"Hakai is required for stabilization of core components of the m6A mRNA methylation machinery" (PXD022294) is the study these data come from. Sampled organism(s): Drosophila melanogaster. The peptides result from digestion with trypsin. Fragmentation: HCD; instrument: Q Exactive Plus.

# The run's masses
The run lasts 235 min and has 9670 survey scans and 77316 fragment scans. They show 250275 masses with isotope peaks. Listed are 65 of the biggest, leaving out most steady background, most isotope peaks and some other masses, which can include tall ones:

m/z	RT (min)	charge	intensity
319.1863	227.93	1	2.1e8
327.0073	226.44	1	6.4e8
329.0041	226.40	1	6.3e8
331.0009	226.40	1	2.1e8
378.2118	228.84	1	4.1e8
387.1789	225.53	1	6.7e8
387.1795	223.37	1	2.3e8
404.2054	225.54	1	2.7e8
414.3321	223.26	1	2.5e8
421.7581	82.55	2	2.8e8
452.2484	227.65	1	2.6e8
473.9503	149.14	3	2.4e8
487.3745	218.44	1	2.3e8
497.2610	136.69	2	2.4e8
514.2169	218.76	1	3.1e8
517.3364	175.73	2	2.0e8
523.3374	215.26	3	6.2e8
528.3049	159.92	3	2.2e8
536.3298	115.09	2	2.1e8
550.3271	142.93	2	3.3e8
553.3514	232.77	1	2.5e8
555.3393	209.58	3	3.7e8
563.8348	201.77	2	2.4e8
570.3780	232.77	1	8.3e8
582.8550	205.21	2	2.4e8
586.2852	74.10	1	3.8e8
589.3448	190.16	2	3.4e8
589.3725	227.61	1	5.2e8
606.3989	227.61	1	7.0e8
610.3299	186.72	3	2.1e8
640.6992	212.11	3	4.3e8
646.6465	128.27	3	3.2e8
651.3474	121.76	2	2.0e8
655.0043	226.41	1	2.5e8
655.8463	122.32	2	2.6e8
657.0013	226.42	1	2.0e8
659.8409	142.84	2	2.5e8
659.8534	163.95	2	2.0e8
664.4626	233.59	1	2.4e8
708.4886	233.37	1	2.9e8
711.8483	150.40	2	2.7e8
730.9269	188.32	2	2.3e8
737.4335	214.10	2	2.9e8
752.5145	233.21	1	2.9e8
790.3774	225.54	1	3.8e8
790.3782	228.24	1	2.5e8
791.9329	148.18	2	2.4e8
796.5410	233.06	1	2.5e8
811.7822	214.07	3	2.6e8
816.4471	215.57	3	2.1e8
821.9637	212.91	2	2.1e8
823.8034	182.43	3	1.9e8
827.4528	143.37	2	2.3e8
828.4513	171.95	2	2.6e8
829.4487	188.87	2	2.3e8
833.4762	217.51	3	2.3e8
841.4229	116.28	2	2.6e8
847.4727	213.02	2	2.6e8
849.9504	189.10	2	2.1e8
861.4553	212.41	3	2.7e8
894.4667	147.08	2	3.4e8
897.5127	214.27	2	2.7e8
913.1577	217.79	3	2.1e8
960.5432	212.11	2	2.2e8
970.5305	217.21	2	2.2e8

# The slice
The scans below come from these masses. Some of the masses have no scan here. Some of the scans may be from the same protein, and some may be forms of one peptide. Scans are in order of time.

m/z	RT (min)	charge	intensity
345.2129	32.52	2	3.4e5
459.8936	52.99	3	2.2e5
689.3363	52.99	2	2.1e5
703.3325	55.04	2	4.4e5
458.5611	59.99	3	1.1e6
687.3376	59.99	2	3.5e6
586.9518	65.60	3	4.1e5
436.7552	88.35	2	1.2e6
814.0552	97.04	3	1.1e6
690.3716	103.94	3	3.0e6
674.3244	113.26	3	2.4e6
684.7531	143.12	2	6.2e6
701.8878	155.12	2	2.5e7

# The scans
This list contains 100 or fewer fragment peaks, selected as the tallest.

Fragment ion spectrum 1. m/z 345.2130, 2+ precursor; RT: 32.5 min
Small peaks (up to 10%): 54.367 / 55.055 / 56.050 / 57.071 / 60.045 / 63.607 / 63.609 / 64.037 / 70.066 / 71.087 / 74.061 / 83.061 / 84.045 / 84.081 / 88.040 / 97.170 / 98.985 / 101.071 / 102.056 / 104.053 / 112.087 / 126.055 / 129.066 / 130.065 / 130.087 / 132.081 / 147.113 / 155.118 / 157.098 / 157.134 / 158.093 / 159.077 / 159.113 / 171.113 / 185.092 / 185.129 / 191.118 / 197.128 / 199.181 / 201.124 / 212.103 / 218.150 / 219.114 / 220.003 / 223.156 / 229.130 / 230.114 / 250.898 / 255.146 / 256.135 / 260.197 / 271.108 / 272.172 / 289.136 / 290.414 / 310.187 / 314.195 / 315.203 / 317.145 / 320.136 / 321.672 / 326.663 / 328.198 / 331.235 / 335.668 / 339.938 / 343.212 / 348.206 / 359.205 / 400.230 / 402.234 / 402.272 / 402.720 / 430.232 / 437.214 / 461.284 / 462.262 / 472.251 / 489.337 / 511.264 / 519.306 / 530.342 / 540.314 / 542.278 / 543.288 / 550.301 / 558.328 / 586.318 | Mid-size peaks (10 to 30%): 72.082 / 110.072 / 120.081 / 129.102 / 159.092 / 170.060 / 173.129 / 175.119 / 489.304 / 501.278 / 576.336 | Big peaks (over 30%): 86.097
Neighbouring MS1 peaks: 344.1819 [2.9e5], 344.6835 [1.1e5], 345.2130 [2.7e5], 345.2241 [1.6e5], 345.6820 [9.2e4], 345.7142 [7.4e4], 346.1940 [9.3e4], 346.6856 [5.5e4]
Sequence: LSSAAIK
Probability correct: 99%
From: phosphatidate phosphatase (Lpin, Q8SXP0)
Peak annotations: imm S = 60.045 | imm K-NH3 = 84.081 | imm L/I = 86.097 | y1-H2O = 129.102 | y1-NH3 = 130.087 | y1 = 147.113 | a2 = 173.129 | b2 = 201.124 | SAA-H2O internal = 212.103 | SAA internal = 230.114 | y2 = 260.197 | SSAA internal = 317.145 | y3 = 331.235 | a5 = 402.234 | y4 = 402.272 | b5 = 430.232 | y5 = 489.304 | y6-H2O = 558.328 | y6 = 576.336

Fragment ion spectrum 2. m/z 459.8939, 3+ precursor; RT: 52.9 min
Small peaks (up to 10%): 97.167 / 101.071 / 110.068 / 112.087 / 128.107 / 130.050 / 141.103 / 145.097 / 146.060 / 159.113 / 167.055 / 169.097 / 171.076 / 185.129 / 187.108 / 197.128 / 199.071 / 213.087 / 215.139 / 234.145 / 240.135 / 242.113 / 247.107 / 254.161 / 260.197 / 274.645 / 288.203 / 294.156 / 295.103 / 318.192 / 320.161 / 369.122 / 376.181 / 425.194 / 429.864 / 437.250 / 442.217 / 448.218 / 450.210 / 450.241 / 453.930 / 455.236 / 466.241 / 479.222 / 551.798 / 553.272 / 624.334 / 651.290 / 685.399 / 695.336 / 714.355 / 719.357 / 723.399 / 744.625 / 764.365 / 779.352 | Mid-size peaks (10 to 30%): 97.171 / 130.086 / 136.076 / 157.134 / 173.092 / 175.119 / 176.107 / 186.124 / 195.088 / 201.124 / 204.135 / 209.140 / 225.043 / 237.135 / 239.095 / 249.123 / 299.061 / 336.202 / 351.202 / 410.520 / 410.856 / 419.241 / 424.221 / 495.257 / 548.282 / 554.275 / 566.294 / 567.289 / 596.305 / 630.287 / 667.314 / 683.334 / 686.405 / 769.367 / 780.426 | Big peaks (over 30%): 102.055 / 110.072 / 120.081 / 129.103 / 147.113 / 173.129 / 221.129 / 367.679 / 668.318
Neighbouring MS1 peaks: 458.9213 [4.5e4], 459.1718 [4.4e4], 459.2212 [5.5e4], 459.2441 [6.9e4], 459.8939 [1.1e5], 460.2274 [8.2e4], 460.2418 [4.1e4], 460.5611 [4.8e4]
Sequence: HVVTEESTASW(kyn)K
Probability correct: 90%
From: phosphatidate phosphatase (Lpin, Q8SXP0)
Peak annotations: imm E = 102.055 | imm H = 110.072 | y1-H2O = 129.103 | y1-NH3 = 130.086 | y1 = 147.113 | y2^2 = 169.097 | a2 = 209.140 | b2 = 237.135 | b5-H2O^2 = 274.645 | b3-H2O = 318.192 | y2-NH3 = 320.161 | b3 = 336.202 | b4-H2O = 419.241 | y3 = 424.221 | b4 = 437.250 | y4 = 495.257 | b5-H2O = 548.282 | b5 = 566.294 | y5 = 596.305 | y6 = 683.334 | b6 = 695.336 | b7-H2O = 764.365

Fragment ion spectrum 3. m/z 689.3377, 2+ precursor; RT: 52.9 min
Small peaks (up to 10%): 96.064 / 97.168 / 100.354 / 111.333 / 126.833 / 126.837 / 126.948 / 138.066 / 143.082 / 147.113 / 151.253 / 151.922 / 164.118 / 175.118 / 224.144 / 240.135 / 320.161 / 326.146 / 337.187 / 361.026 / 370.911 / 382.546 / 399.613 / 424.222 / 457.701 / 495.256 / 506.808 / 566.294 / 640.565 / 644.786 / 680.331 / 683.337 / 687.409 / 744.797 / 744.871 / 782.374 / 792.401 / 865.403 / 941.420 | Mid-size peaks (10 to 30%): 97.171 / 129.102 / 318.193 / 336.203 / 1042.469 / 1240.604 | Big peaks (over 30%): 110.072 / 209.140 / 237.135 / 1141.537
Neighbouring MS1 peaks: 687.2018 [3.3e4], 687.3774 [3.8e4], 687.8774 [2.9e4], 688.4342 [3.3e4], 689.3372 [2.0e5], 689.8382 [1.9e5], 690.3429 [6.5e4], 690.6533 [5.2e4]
Same neutral mass as scan 2, at another charge and at about the same time. Recurring here: that scan's b2, b3, b5, y1, y3, y4 and y6.
Sequence: HVVTEESTASW(kyn)K
Probability correct: 90%
From: phosphatidate phosphatase (Lpin, Q8SXP0)
Peak annotations: imm H = 110.072 | y1-H2O = 129.102 | y1 = 147.113 | a2 = 209.140 | b2 = 237.135 | b3-H2O = 318.193 | y2-NH3 = 320.161 | b3 = 336.203 | y2 = 337.187 | y3 = 424.222 | y4 = 495.256 | b5 = 566.294 | parent-H2O^2 = 680.331 | y6 = 683.337 | b7 = 782.374 | b8-H2O = 865.403 | y8 = 941.420 | y9 = 1042.469 | y10 = 1141.537 | y11 = 1240.604

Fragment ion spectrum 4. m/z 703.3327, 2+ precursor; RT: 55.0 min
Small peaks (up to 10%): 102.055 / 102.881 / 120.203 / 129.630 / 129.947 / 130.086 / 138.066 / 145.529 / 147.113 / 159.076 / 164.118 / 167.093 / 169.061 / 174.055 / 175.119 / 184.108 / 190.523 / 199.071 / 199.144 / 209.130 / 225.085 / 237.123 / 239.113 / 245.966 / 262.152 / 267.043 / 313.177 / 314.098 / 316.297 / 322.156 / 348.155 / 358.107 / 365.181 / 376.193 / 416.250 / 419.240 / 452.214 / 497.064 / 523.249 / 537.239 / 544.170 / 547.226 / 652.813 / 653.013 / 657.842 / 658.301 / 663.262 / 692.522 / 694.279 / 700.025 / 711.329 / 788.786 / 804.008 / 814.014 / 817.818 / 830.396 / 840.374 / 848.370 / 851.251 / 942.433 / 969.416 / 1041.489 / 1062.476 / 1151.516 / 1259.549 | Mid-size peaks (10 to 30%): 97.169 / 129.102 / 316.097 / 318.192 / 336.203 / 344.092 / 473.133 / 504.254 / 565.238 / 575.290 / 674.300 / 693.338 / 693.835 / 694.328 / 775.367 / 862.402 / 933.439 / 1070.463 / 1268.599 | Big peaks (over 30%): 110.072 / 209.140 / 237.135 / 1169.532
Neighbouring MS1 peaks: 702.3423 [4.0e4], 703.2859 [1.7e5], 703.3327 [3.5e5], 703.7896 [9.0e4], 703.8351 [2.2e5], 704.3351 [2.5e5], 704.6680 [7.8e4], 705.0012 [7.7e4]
Against scan 3, this peptide measures about 27.99 Da heavier. Recurring here: scan 3's b2, b3 and y1. Shifted by that mass: that scan's y2 to 365.181, y3 to 452.214, y4 to 523.249, y6 to 711.329, y8 to 969.416.
Sequence: HVVTEESTASW(diox)K
Probability correct: 90%
From: phosphatidate phosphatase (Lpin, Q8SXP0)
Peak annotations: imm E = 102.055 | imm H = 110.072 | y1-H2O = 129.102 | y1-NH3 = 130.086 | y1 = 147.113 | AS internal = 159.076 | VV internal = 199.144 | a2 = 209.140 | b2 = 237.135 | b3-H2O = 318.192 | b3 = 336.203 | y2-NH3 = 348.155 | y2 = 365.181 | b4-H2O = 419.240 | y3 = 452.214 | y4 = 523.249 | parent-H2O^2 = 694.328 | y6 = 711.329 | y7 = 840.374 | y8 = 969.416 | b10 = 1041.489 | y9 = 1070.463 | y10-H2O = 1151.516 | y10 = 1169.532 | b11 = 1259.549 | y11 = 1268.599

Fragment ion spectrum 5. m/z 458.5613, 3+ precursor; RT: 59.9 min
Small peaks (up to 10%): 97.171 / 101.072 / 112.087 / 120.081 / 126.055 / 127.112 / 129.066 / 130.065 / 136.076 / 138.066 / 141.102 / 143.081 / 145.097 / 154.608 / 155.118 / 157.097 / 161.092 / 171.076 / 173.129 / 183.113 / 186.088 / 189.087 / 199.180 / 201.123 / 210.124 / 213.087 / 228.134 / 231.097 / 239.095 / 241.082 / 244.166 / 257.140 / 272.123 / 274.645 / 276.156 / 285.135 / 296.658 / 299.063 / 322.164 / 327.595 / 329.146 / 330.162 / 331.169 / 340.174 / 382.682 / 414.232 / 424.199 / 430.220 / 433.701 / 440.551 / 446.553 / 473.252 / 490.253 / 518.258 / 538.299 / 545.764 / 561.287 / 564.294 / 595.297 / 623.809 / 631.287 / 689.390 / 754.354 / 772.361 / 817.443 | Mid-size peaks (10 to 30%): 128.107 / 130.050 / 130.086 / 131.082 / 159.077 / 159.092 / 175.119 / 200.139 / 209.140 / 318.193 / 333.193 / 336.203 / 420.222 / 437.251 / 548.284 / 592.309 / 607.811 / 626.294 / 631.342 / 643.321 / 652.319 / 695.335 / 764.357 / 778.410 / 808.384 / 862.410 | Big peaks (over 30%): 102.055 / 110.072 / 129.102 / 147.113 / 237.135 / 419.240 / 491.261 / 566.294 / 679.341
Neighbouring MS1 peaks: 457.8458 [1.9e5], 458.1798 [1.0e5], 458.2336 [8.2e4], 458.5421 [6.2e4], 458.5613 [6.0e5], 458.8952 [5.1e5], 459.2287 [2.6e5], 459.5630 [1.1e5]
Relative to scan 2, this peptide measures about 4.00 Da lighter. The peaks in common include that scan's b2, b3, b4, b5, b6 and y1. Moved by the same mass: scan 2's y3 to 420.222, y4 to 491.261, y5 to 592.309, y6 to 679.341.
Sequence: HVVTEESTASWK
Probability correct: 99%
From: phosphatidate phosphatase (Lpin, Q8SXP0)
Peak annotations: imm E = 102.055 | imm H = 110.072 | y1-H2O = 129.102 | y1-NH3 = 130.086 | AS-CO internal = 131.082 | y1 = 147.113 | AS internal = 159.077 | imm W = 159.092 | ST-CO internal = 161.092 | ST-H2O internal = 171.076 | VT-CO internal = 173.129 | VT-H2O internal = 183.113 | ST internal = 189.087 | VT internal = 201.123 | a2 = 209.140 | b4-H2O^2 = 210.124 | TE-H2O internal = 213.087 | TE internal = 231.097 | b2 = 237.135 | b5-H2O^2 = 274.645 | y5^2 = 296.658 | b3-H2O = 318.193 | y6-H2O^2 = 331.169 | y2 = 333.193 | b3 = 336.203 | y6^2 = 340.174 | b7-H2O^2 = 382.682 | b4-H2O = 419.240 | y3 = 420.222 | b4 = 437.251 | y4-H2O = 473.252 | y4 = 491.261 | a5 = 538.299 | b5-H2O = 548.284 | b5 = 566.294 | y5 = 592.309 | y6 = 679.341 | b6 = 695.335 | b7-H2O = 764.357 | y7 = 808.384

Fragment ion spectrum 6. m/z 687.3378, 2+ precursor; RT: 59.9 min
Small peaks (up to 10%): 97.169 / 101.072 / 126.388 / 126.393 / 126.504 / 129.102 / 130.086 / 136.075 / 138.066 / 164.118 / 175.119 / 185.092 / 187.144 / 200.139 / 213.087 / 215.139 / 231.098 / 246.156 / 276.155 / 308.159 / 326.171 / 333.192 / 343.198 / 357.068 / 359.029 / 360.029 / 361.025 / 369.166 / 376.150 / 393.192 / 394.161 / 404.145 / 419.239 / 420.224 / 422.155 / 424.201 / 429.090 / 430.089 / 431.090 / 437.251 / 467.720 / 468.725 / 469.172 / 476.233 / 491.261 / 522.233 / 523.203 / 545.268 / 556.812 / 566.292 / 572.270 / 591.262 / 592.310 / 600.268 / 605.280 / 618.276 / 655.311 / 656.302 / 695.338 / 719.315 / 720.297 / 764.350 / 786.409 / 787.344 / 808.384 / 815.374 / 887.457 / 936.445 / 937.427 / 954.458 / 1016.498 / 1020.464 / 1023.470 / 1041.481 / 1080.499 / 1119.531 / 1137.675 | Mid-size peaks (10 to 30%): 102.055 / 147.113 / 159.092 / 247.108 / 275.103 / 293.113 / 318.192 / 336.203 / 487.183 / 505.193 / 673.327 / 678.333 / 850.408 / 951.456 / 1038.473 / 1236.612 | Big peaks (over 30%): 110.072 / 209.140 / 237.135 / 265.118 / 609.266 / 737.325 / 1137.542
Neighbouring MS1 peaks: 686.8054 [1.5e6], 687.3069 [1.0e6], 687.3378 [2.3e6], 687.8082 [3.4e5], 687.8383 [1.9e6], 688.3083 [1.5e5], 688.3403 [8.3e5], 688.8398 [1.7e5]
Same neutral mass as scan 5, at another charge and at about the same time. Shared peaks include scan 5's b5, b6, y1, y2, y3, y4, y5 and y7.
Sequence: HVVTEESTASWK
Probability correct: 99%
From: phosphatidate phosphatase (Lpin, Q8SXP0)
Peak annotations: imm E = 102.055 | imm H = 110.072 | y1-H2O = 129.102 | y1-NH3 = 130.086 | y1 = 147.113 | imm W = 159.092 | a2 = 209.140 | TE-H2O internal = 213.087 | TE internal = 231.098 | b2 = 237.135 | b3-H2O = 318.192 | y2 = 333.192 | b3 = 336.203 | b4-H2O = 419.239 | y3 = 420.224 | b4 = 437.251 | b9-H2O^2 = 468.725 | y4 = 491.261 | b5 = 566.292 | y5 = 592.310 | b11-H2O^2 = 605.280 | parent-H2O^2 = 678.333 | b6 = 695.338 | y7 = 808.384 | b9-H2O = 936.445 | y8 = 937.427 | b9 = 954.458 | y9-H2O = 1020.464 | b10-H2O = 1023.470 | y9 = 1038.473 | b10 = 1041.481 | y10-H2O = 1119.531 | y10 = 1137.542 | y11 = 1236.612
Probable second peptide in the scan: EYETLQSEM(ox)AR, 2+, precursor 686.81. Ions: y1 = 175.119 | y2 = 246.156 | b2 = 293.113 | y3 = 393.192 | b3 = 422.155 | y4 = 522.233 | b4 = 523.203 | y5 = 609.266 | y6 = 737.325 | b6 = 764.350 | y7 = 850.408 | y8 = 951.456 | y9 = 1080.499

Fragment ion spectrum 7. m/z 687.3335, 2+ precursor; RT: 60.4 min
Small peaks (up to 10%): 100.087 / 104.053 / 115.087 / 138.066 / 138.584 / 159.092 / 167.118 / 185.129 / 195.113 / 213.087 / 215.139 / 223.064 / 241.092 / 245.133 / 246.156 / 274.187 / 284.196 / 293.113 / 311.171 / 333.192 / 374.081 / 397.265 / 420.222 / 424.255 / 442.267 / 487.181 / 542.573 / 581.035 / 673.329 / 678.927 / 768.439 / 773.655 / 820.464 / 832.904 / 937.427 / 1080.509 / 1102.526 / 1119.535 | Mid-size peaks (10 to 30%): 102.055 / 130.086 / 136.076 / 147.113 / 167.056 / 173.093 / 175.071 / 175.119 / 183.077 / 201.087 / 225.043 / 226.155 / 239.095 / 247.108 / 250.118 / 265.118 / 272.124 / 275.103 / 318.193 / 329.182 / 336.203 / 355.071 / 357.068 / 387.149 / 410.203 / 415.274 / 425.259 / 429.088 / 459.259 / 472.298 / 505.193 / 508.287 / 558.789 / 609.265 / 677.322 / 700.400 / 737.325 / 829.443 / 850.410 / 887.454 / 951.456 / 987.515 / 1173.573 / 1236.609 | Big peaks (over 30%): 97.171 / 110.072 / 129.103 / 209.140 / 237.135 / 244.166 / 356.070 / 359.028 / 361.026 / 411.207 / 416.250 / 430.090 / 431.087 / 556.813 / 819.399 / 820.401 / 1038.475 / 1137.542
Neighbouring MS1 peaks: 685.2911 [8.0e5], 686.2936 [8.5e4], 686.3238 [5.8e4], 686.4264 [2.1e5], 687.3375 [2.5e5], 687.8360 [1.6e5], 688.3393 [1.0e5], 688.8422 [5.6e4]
Same precursor as scan 6 and at about the same time. The peaks in common include that scan's b3, y1, y2, y3, y8, y9, y10 and y11.
Sequence: HVVTEESTASWK
Probability correct: 90%
From: phosphatidate phosphatase (Lpin, Q8SXP0)
Peak annotations: imm E = 102.055 | imm H = 110.072 | y1-H2O = 129.103 | y1-NH3 = 130.086 | y1 = 147.113 | imm W = 159.092 | a2 = 209.140 | b2 = 237.135 | b3-H2O = 318.193 | y2 = 333.192 | b3 = 336.203 | y3 = 420.222 | b6-H2O = 677.322 | y8 = 937.427 | y9 = 1038.475 | y10-H2O = 1119.535 | y10 = 1137.542 | y11 = 1236.609

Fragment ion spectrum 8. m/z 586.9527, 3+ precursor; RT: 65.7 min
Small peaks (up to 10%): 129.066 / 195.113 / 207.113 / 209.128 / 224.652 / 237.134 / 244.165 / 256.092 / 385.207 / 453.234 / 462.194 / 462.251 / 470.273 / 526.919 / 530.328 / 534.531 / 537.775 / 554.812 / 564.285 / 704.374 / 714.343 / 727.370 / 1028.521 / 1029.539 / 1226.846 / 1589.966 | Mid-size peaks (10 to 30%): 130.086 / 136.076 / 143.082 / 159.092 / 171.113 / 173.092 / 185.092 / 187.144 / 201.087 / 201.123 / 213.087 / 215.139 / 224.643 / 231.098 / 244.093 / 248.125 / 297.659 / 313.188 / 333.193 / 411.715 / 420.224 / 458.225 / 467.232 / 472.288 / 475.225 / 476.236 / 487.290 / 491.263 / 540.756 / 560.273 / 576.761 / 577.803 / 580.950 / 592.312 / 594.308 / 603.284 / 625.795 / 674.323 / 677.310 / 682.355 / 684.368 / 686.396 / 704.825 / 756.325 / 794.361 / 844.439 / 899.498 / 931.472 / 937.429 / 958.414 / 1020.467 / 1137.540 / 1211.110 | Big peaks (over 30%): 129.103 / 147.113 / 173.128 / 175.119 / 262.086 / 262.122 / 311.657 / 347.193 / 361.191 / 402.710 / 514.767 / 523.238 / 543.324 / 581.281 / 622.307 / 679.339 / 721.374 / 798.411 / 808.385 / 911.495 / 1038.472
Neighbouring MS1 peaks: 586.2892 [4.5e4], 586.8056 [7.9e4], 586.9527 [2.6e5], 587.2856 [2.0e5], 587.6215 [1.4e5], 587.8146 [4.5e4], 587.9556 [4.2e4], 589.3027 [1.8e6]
Against scan 5, this peptide measures about 385.17 Da heavier. Shared peaks include that scan's y1, y2, y3, y4, y5, y6 and y7. Moved by the same mass: that scan's b2 to 622.307 (b5 here), b3 to 721.374 (b6 here).
Sequence: DNRHVVTEESTASWK
Probability correct: 99%
From: phosphatidate phosphatase (Lpin, Q8SXP0)
Peak annotations: y1-H2O = 129.103 | y1-NH3 = 130.086 | y1 = 147.113 | imm W = 159.092 | TA internal = 173.092 | VT-CO internal = 173.128 | VT internal = 201.123 | TE-H2O internal = 213.087 | TE internal = 231.098 | HV internal = 237.134 | b4^2 = 262.122 | b5^2 = 311.657 | y2 = 333.193 | b6^2 = 361.191 | b7-H2O^2 = 402.710 | b7^2 = 411.715 | y3 = 420.224 | b8-H2O^2 = 467.232 | b8^2 = 476.236 | y4 = 491.263 | b4 = 523.238 | b9^2 = 540.756 | y10-H2O^2 = 560.273 | parent-H2O^3 = 580.950 | parent-NH3^3 = 581.281 | y5 = 592.312 | a5 = 594.308 | b5 = 622.307 | b11-H2O^2 = 625.795 | y6 = 679.339 | b13-H2O^2 = 704.825 | b6 = 721.374 | y7 = 808.385 | y8 = 937.429 | y9-H2O = 1020.467 | y9 = 1038.472 | y10 = 1137.540

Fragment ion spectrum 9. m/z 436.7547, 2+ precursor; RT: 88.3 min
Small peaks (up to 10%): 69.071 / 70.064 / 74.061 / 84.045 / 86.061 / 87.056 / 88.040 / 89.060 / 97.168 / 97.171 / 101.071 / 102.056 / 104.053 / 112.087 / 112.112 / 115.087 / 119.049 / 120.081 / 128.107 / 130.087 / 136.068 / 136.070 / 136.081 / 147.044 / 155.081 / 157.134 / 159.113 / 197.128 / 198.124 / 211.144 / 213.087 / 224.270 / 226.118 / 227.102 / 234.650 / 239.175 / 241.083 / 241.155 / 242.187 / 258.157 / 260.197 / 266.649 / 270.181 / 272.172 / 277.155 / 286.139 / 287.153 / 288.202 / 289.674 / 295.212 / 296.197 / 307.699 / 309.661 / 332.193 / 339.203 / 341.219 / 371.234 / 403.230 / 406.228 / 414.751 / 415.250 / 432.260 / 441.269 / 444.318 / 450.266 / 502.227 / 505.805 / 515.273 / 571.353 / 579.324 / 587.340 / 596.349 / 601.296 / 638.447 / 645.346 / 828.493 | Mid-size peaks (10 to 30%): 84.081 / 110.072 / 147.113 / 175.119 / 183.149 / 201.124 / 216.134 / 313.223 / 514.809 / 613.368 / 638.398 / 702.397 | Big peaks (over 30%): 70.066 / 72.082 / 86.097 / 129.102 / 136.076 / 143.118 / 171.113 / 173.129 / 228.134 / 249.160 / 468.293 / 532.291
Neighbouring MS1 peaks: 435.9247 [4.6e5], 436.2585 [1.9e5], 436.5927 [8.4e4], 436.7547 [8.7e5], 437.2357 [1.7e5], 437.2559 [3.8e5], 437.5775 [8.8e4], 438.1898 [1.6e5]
Sequence: AVGIPIM(ox)R
Probability correct: 70%
Other contenders: another sequence or form (30%)
From: phosphatidate phosphatase (Lpin, Q8SXP0), if the peptide is right
Peak annotations: imm P = 70.066 | imm V = 72.082 | imm L/I = 86.097 | imm M = 104.053 | imm R-NH3 = 112.087 | a2 = 143.118 | b2 = 171.113 | y1 = 175.119 | IP-CO internal = 183.149 | IP internal = 211.144 | b3 = 228.134 | y4-CH4SO^2 = 234.650 | y2-CH4SO = 258.157 | y4^2 = 266.649 | VGI internal = 270.181 | a4 = 313.223 | b4 = 341.219 | y4-CH4SO = 468.293 | y4 = 532.291 | y6-CH4SO = 638.398 | y6 = 702.397
Probable second peptide in the scan: YLSISKPLAGQK, 3+, precursor 435.59. Ions: y1 = 147.113 | b2 = 277.155 | y3 = 332.193 | y4 = 403.230 | y6 = 613.368 | y8 = 828.493

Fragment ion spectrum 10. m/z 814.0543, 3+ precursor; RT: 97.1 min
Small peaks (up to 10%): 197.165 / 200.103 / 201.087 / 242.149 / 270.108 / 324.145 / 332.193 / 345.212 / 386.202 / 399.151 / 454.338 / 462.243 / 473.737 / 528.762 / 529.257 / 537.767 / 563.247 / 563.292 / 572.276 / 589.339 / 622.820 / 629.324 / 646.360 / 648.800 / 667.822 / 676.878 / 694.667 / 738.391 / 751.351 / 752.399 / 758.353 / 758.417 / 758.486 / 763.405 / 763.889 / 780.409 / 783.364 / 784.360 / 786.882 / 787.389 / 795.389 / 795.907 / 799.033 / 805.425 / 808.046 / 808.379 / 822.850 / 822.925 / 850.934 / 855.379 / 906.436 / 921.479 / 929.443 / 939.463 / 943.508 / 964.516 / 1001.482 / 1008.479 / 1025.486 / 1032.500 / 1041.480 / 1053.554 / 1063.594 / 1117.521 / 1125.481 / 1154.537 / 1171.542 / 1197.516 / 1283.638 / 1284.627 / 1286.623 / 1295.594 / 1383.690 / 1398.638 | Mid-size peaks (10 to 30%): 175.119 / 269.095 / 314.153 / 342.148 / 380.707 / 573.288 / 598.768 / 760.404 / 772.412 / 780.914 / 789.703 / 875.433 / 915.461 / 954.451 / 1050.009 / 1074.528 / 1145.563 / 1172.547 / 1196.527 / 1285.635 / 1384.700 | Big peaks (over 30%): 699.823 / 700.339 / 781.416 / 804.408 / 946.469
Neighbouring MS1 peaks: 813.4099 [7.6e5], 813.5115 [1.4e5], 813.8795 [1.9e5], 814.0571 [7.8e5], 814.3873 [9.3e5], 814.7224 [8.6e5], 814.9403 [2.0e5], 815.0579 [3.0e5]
Sequence: C(nem)LPGDEKQEAVAQADNGGQTKR
Probability correct: 99%
From: phosphatidate phosphatase (Lpin, Q8SXP0)
Peak annotations: y1 = 175.119 | AVA internal = 242.149 | PGD internal = 270.108 | a2 = 314.153 | b2 = 342.148 | y7^2 = 380.707 | EKQ internal = 386.202 | PGDE internal = 399.151 | y9^2 = 473.737 | y10-H2O^2 = 528.762 | y10-NH3^2 = 529.257 | y10^2 = 537.767 | b9^2 = 563.247 | y11^2 = 573.288 | y5 = 589.339 | b10^2 = 598.768 | y12^2 = 622.820 | y6 = 646.360 | y20^3 = 700.339 | y7 = 760.404 | b14^2 = 783.364 | y15^2 = 786.882 | y15^2 iso1 = 787.389 | parent-H2O^3 = 808.046 | parent-NH3^3 = 808.379 | y16^2 = 850.934 | y8 = 875.433 | y17^2 = 915.461 | y9-NH3 = 929.443 | y9 = 946.469 | y19^2 = 1001.482 | y20^2 = 1050.009 | y10 = 1074.528 | b9 = 1125.481 | y11 = 1145.563 | b10 = 1196.527 | b11 = 1295.594

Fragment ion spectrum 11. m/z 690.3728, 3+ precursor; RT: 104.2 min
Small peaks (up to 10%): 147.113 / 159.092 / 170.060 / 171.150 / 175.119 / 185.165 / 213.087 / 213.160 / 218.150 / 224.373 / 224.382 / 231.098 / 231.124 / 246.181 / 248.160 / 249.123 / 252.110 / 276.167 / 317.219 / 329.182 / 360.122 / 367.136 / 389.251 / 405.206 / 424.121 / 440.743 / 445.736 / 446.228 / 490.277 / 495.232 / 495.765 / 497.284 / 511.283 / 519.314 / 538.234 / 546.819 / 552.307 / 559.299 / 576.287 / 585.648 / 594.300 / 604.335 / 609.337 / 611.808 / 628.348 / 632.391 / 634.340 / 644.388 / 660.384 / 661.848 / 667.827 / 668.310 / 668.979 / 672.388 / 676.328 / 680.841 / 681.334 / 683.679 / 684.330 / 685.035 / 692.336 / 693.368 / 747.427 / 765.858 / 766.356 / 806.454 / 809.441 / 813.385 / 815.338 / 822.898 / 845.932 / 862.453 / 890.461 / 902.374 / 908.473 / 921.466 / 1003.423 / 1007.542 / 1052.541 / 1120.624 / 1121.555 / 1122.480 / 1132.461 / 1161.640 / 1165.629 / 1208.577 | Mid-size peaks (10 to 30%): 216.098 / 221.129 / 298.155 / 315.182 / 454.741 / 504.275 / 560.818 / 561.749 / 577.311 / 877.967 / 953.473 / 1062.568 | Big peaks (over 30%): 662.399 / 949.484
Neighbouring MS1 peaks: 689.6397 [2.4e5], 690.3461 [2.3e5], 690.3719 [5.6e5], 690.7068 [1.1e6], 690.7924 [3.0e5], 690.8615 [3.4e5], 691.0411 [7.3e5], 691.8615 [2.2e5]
Sequence: WKHNDKVVISDIDGTITK
Probability correct: 99%
From: phosphatidate phosphatase (Lpin, Q8SXP0)
Peak annotations: y1 = 147.113 | imm W = 159.092 | y2 = 248.160 | b2-NH3 = 298.155 | b2 = 315.182 | HND internal = 367.136 | b6^2 = 405.206 | b7-H2O^2 = 445.736 | b7-NH3^2 = 446.228 | b7^2 = 454.741 | KHND internal = 495.232 | b8-NH3^2 = 495.765 | b8^2 = 504.275 | y5 = 519.314 | b9-NH3^2 = 552.307 | b9^2 = 560.818 | y16^3 = 585.648 | b10^2 = 604.335 | y17^3 = 628.348 | y6 = 634.340 | b11^2 = 661.848 | y7 = 747.427 | y15^2 = 809.441 | b15-H2O^2 = 845.932 | y8 = 862.453 | y16^2 = 877.967 | b7-H2O = 890.461 | b7 = 908.473 | y9 = 949.484 | b8 = 1007.542 | y10 = 1062.568 | b9 = 1120.624 | y11 = 1161.640
Probable second peptide in the scan: TFETSGGYC(nem)YK, 2+, precursor 690.79. Ions: b2 = 249.123 | y3 = 538.234 | y6 = 815.338 | y7 = 902.374 | y8 = 1003.423 | y9 = 1132.461

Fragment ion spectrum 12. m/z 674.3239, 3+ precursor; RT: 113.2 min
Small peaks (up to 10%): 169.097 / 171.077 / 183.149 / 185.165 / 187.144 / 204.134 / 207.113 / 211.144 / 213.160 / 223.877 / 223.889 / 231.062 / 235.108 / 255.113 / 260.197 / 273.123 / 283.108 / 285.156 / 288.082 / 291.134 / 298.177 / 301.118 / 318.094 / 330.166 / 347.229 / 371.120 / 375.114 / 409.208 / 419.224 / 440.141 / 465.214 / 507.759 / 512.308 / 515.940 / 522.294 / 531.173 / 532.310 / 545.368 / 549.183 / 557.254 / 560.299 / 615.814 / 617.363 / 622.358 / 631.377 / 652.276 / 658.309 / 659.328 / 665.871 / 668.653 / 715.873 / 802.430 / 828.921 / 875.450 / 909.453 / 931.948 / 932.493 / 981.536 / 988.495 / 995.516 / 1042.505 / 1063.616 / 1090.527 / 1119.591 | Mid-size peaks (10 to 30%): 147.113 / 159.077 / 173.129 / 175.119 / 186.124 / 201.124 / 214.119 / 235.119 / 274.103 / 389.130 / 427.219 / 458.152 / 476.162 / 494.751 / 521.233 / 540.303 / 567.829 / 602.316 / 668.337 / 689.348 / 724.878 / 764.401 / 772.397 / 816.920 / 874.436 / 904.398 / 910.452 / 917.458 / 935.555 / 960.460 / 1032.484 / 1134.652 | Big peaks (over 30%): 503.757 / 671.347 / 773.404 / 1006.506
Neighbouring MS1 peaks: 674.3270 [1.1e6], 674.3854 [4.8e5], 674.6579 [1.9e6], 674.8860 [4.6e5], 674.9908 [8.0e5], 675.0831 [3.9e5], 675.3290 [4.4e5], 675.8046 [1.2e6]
Sequence: TGDDSPLSEIPHTPTSNPR
Probability correct: 99%
From: phosphatidate phosphatase (Lpin, Q8SXP0)
Peak annotations: b2 = 159.077 | LS-CO internal = 173.129 | y1 = 175.119 | PL-CO internal = 183.149 | LS internal = 201.124 | PL internal = 211.144 | DD internal = 231.062 | PH internal = 235.119 | b3 = 274.103 | GDD internal = 288.082 | SPL internal = 298.177 | DDS internal = 318.094 | LSE internal = 330.166 | b4-H2O = 371.120 | GDDS internal = 375.114 | b4 = 389.130 | PLSE internal = 427.219 | b5-H2O = 458.152 | b5 = 476.162 | y9-H2O^2 = 494.751 | y9^2 = 503.757 | PLSEI internal = 540.303 | y10^2 = 560.299 | y11-H2O^2 = 615.814 | y12-H2O^2 = 659.328 | y12^2 = 668.337 | parent-NH3^3 = 668.653 | y6 = 671.347 | y13-H2O^2 = 715.873 | y13^2 = 724.878 | y14-H2O^2 = 764.401 | y7 = 772.397 | y14^2 = 773.404 | y15^2 = 816.920 | y16^2 = 874.436 | y8 = 909.453 | y17^2 = 931.948 | y18^2 = 960.460 | y9-H2O = 988.495 | y9 = 1006.506 | y10 = 1119.591

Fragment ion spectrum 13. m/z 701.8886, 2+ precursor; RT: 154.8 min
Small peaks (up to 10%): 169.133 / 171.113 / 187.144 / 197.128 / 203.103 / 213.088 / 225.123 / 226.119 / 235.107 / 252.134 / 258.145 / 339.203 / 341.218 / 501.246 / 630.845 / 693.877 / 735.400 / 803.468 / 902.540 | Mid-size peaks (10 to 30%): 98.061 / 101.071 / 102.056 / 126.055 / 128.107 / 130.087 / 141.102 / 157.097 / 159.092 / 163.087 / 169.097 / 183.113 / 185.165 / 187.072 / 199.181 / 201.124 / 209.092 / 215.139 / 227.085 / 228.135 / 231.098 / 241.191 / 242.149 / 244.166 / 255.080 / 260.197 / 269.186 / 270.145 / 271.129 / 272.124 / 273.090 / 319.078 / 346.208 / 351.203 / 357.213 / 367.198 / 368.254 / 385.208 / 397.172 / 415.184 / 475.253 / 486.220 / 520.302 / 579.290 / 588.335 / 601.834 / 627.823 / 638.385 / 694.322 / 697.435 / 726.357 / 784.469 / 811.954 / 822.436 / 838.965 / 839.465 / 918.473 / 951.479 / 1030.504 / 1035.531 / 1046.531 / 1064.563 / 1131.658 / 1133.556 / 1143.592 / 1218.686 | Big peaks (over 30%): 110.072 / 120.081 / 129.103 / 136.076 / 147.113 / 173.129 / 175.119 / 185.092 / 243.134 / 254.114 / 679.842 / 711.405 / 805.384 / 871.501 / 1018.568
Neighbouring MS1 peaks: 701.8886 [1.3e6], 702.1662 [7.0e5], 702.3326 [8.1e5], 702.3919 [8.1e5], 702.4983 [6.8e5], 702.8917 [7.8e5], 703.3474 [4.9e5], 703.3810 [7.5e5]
Sequence: SPSIFSSPNLVVR
Probability correct: 99%
From: phosphatidate phosphatase (Lpin, Q8SXP0)
Peak annotations: imm F = 120.081 | a2 = 157.097 | y1 = 175.119 | b2 = 185.092 | b3-H2O = 254.114 | b3 = 272.124 | a4 = 357.213 | b4-H2O = 367.198 | b4 = 385.208 | y6 = 697.435 | y7 = 784.469 | y8 = 871.501 | y9 = 1018.568 | y10 = 1131.658 | y11 = 1218.686

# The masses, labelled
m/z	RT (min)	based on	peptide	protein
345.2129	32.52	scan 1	LSSAAIK	Lpin
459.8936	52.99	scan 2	HVVTEESTASW(kyn)K	Lpin
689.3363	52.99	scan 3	HVVTEESTASW(kyn)K	Lpin
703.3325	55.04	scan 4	HVVTEESTASW(diox)K	Lpin
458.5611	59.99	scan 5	HVVTEESTASWK	Lpin
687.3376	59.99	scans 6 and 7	HVVTEESTASWK	Lpin
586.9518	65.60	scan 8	DNRHVVTEESTASWK	Lpin
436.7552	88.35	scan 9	AVGIPIM(ox)R (uncertain)	Lpin, if the peptide is right
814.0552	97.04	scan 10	C(nem)LPGDEKQEAVAQADNGGQTKR	Lpin
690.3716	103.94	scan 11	WKHNDKVVISDIDGTITK	Lpin
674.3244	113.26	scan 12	TGDDSPLSEIPHTPTSNPR	Lpin
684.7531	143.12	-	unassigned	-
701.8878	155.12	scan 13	SPSIFSSPNLVVR	Lpin

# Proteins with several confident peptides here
- Scans 1, 2, 3, 4, 5, 6, 7, 8, 10, 11, 12 and 13: 7 peptides of phosphatidate phosphatase (Lpin, Q8SXP0). These scans cover residues 352-370, 418-432, 594-606, 648-669, 764-770 and 802-819 of its 1089 residues. Scan 9 may belong here too.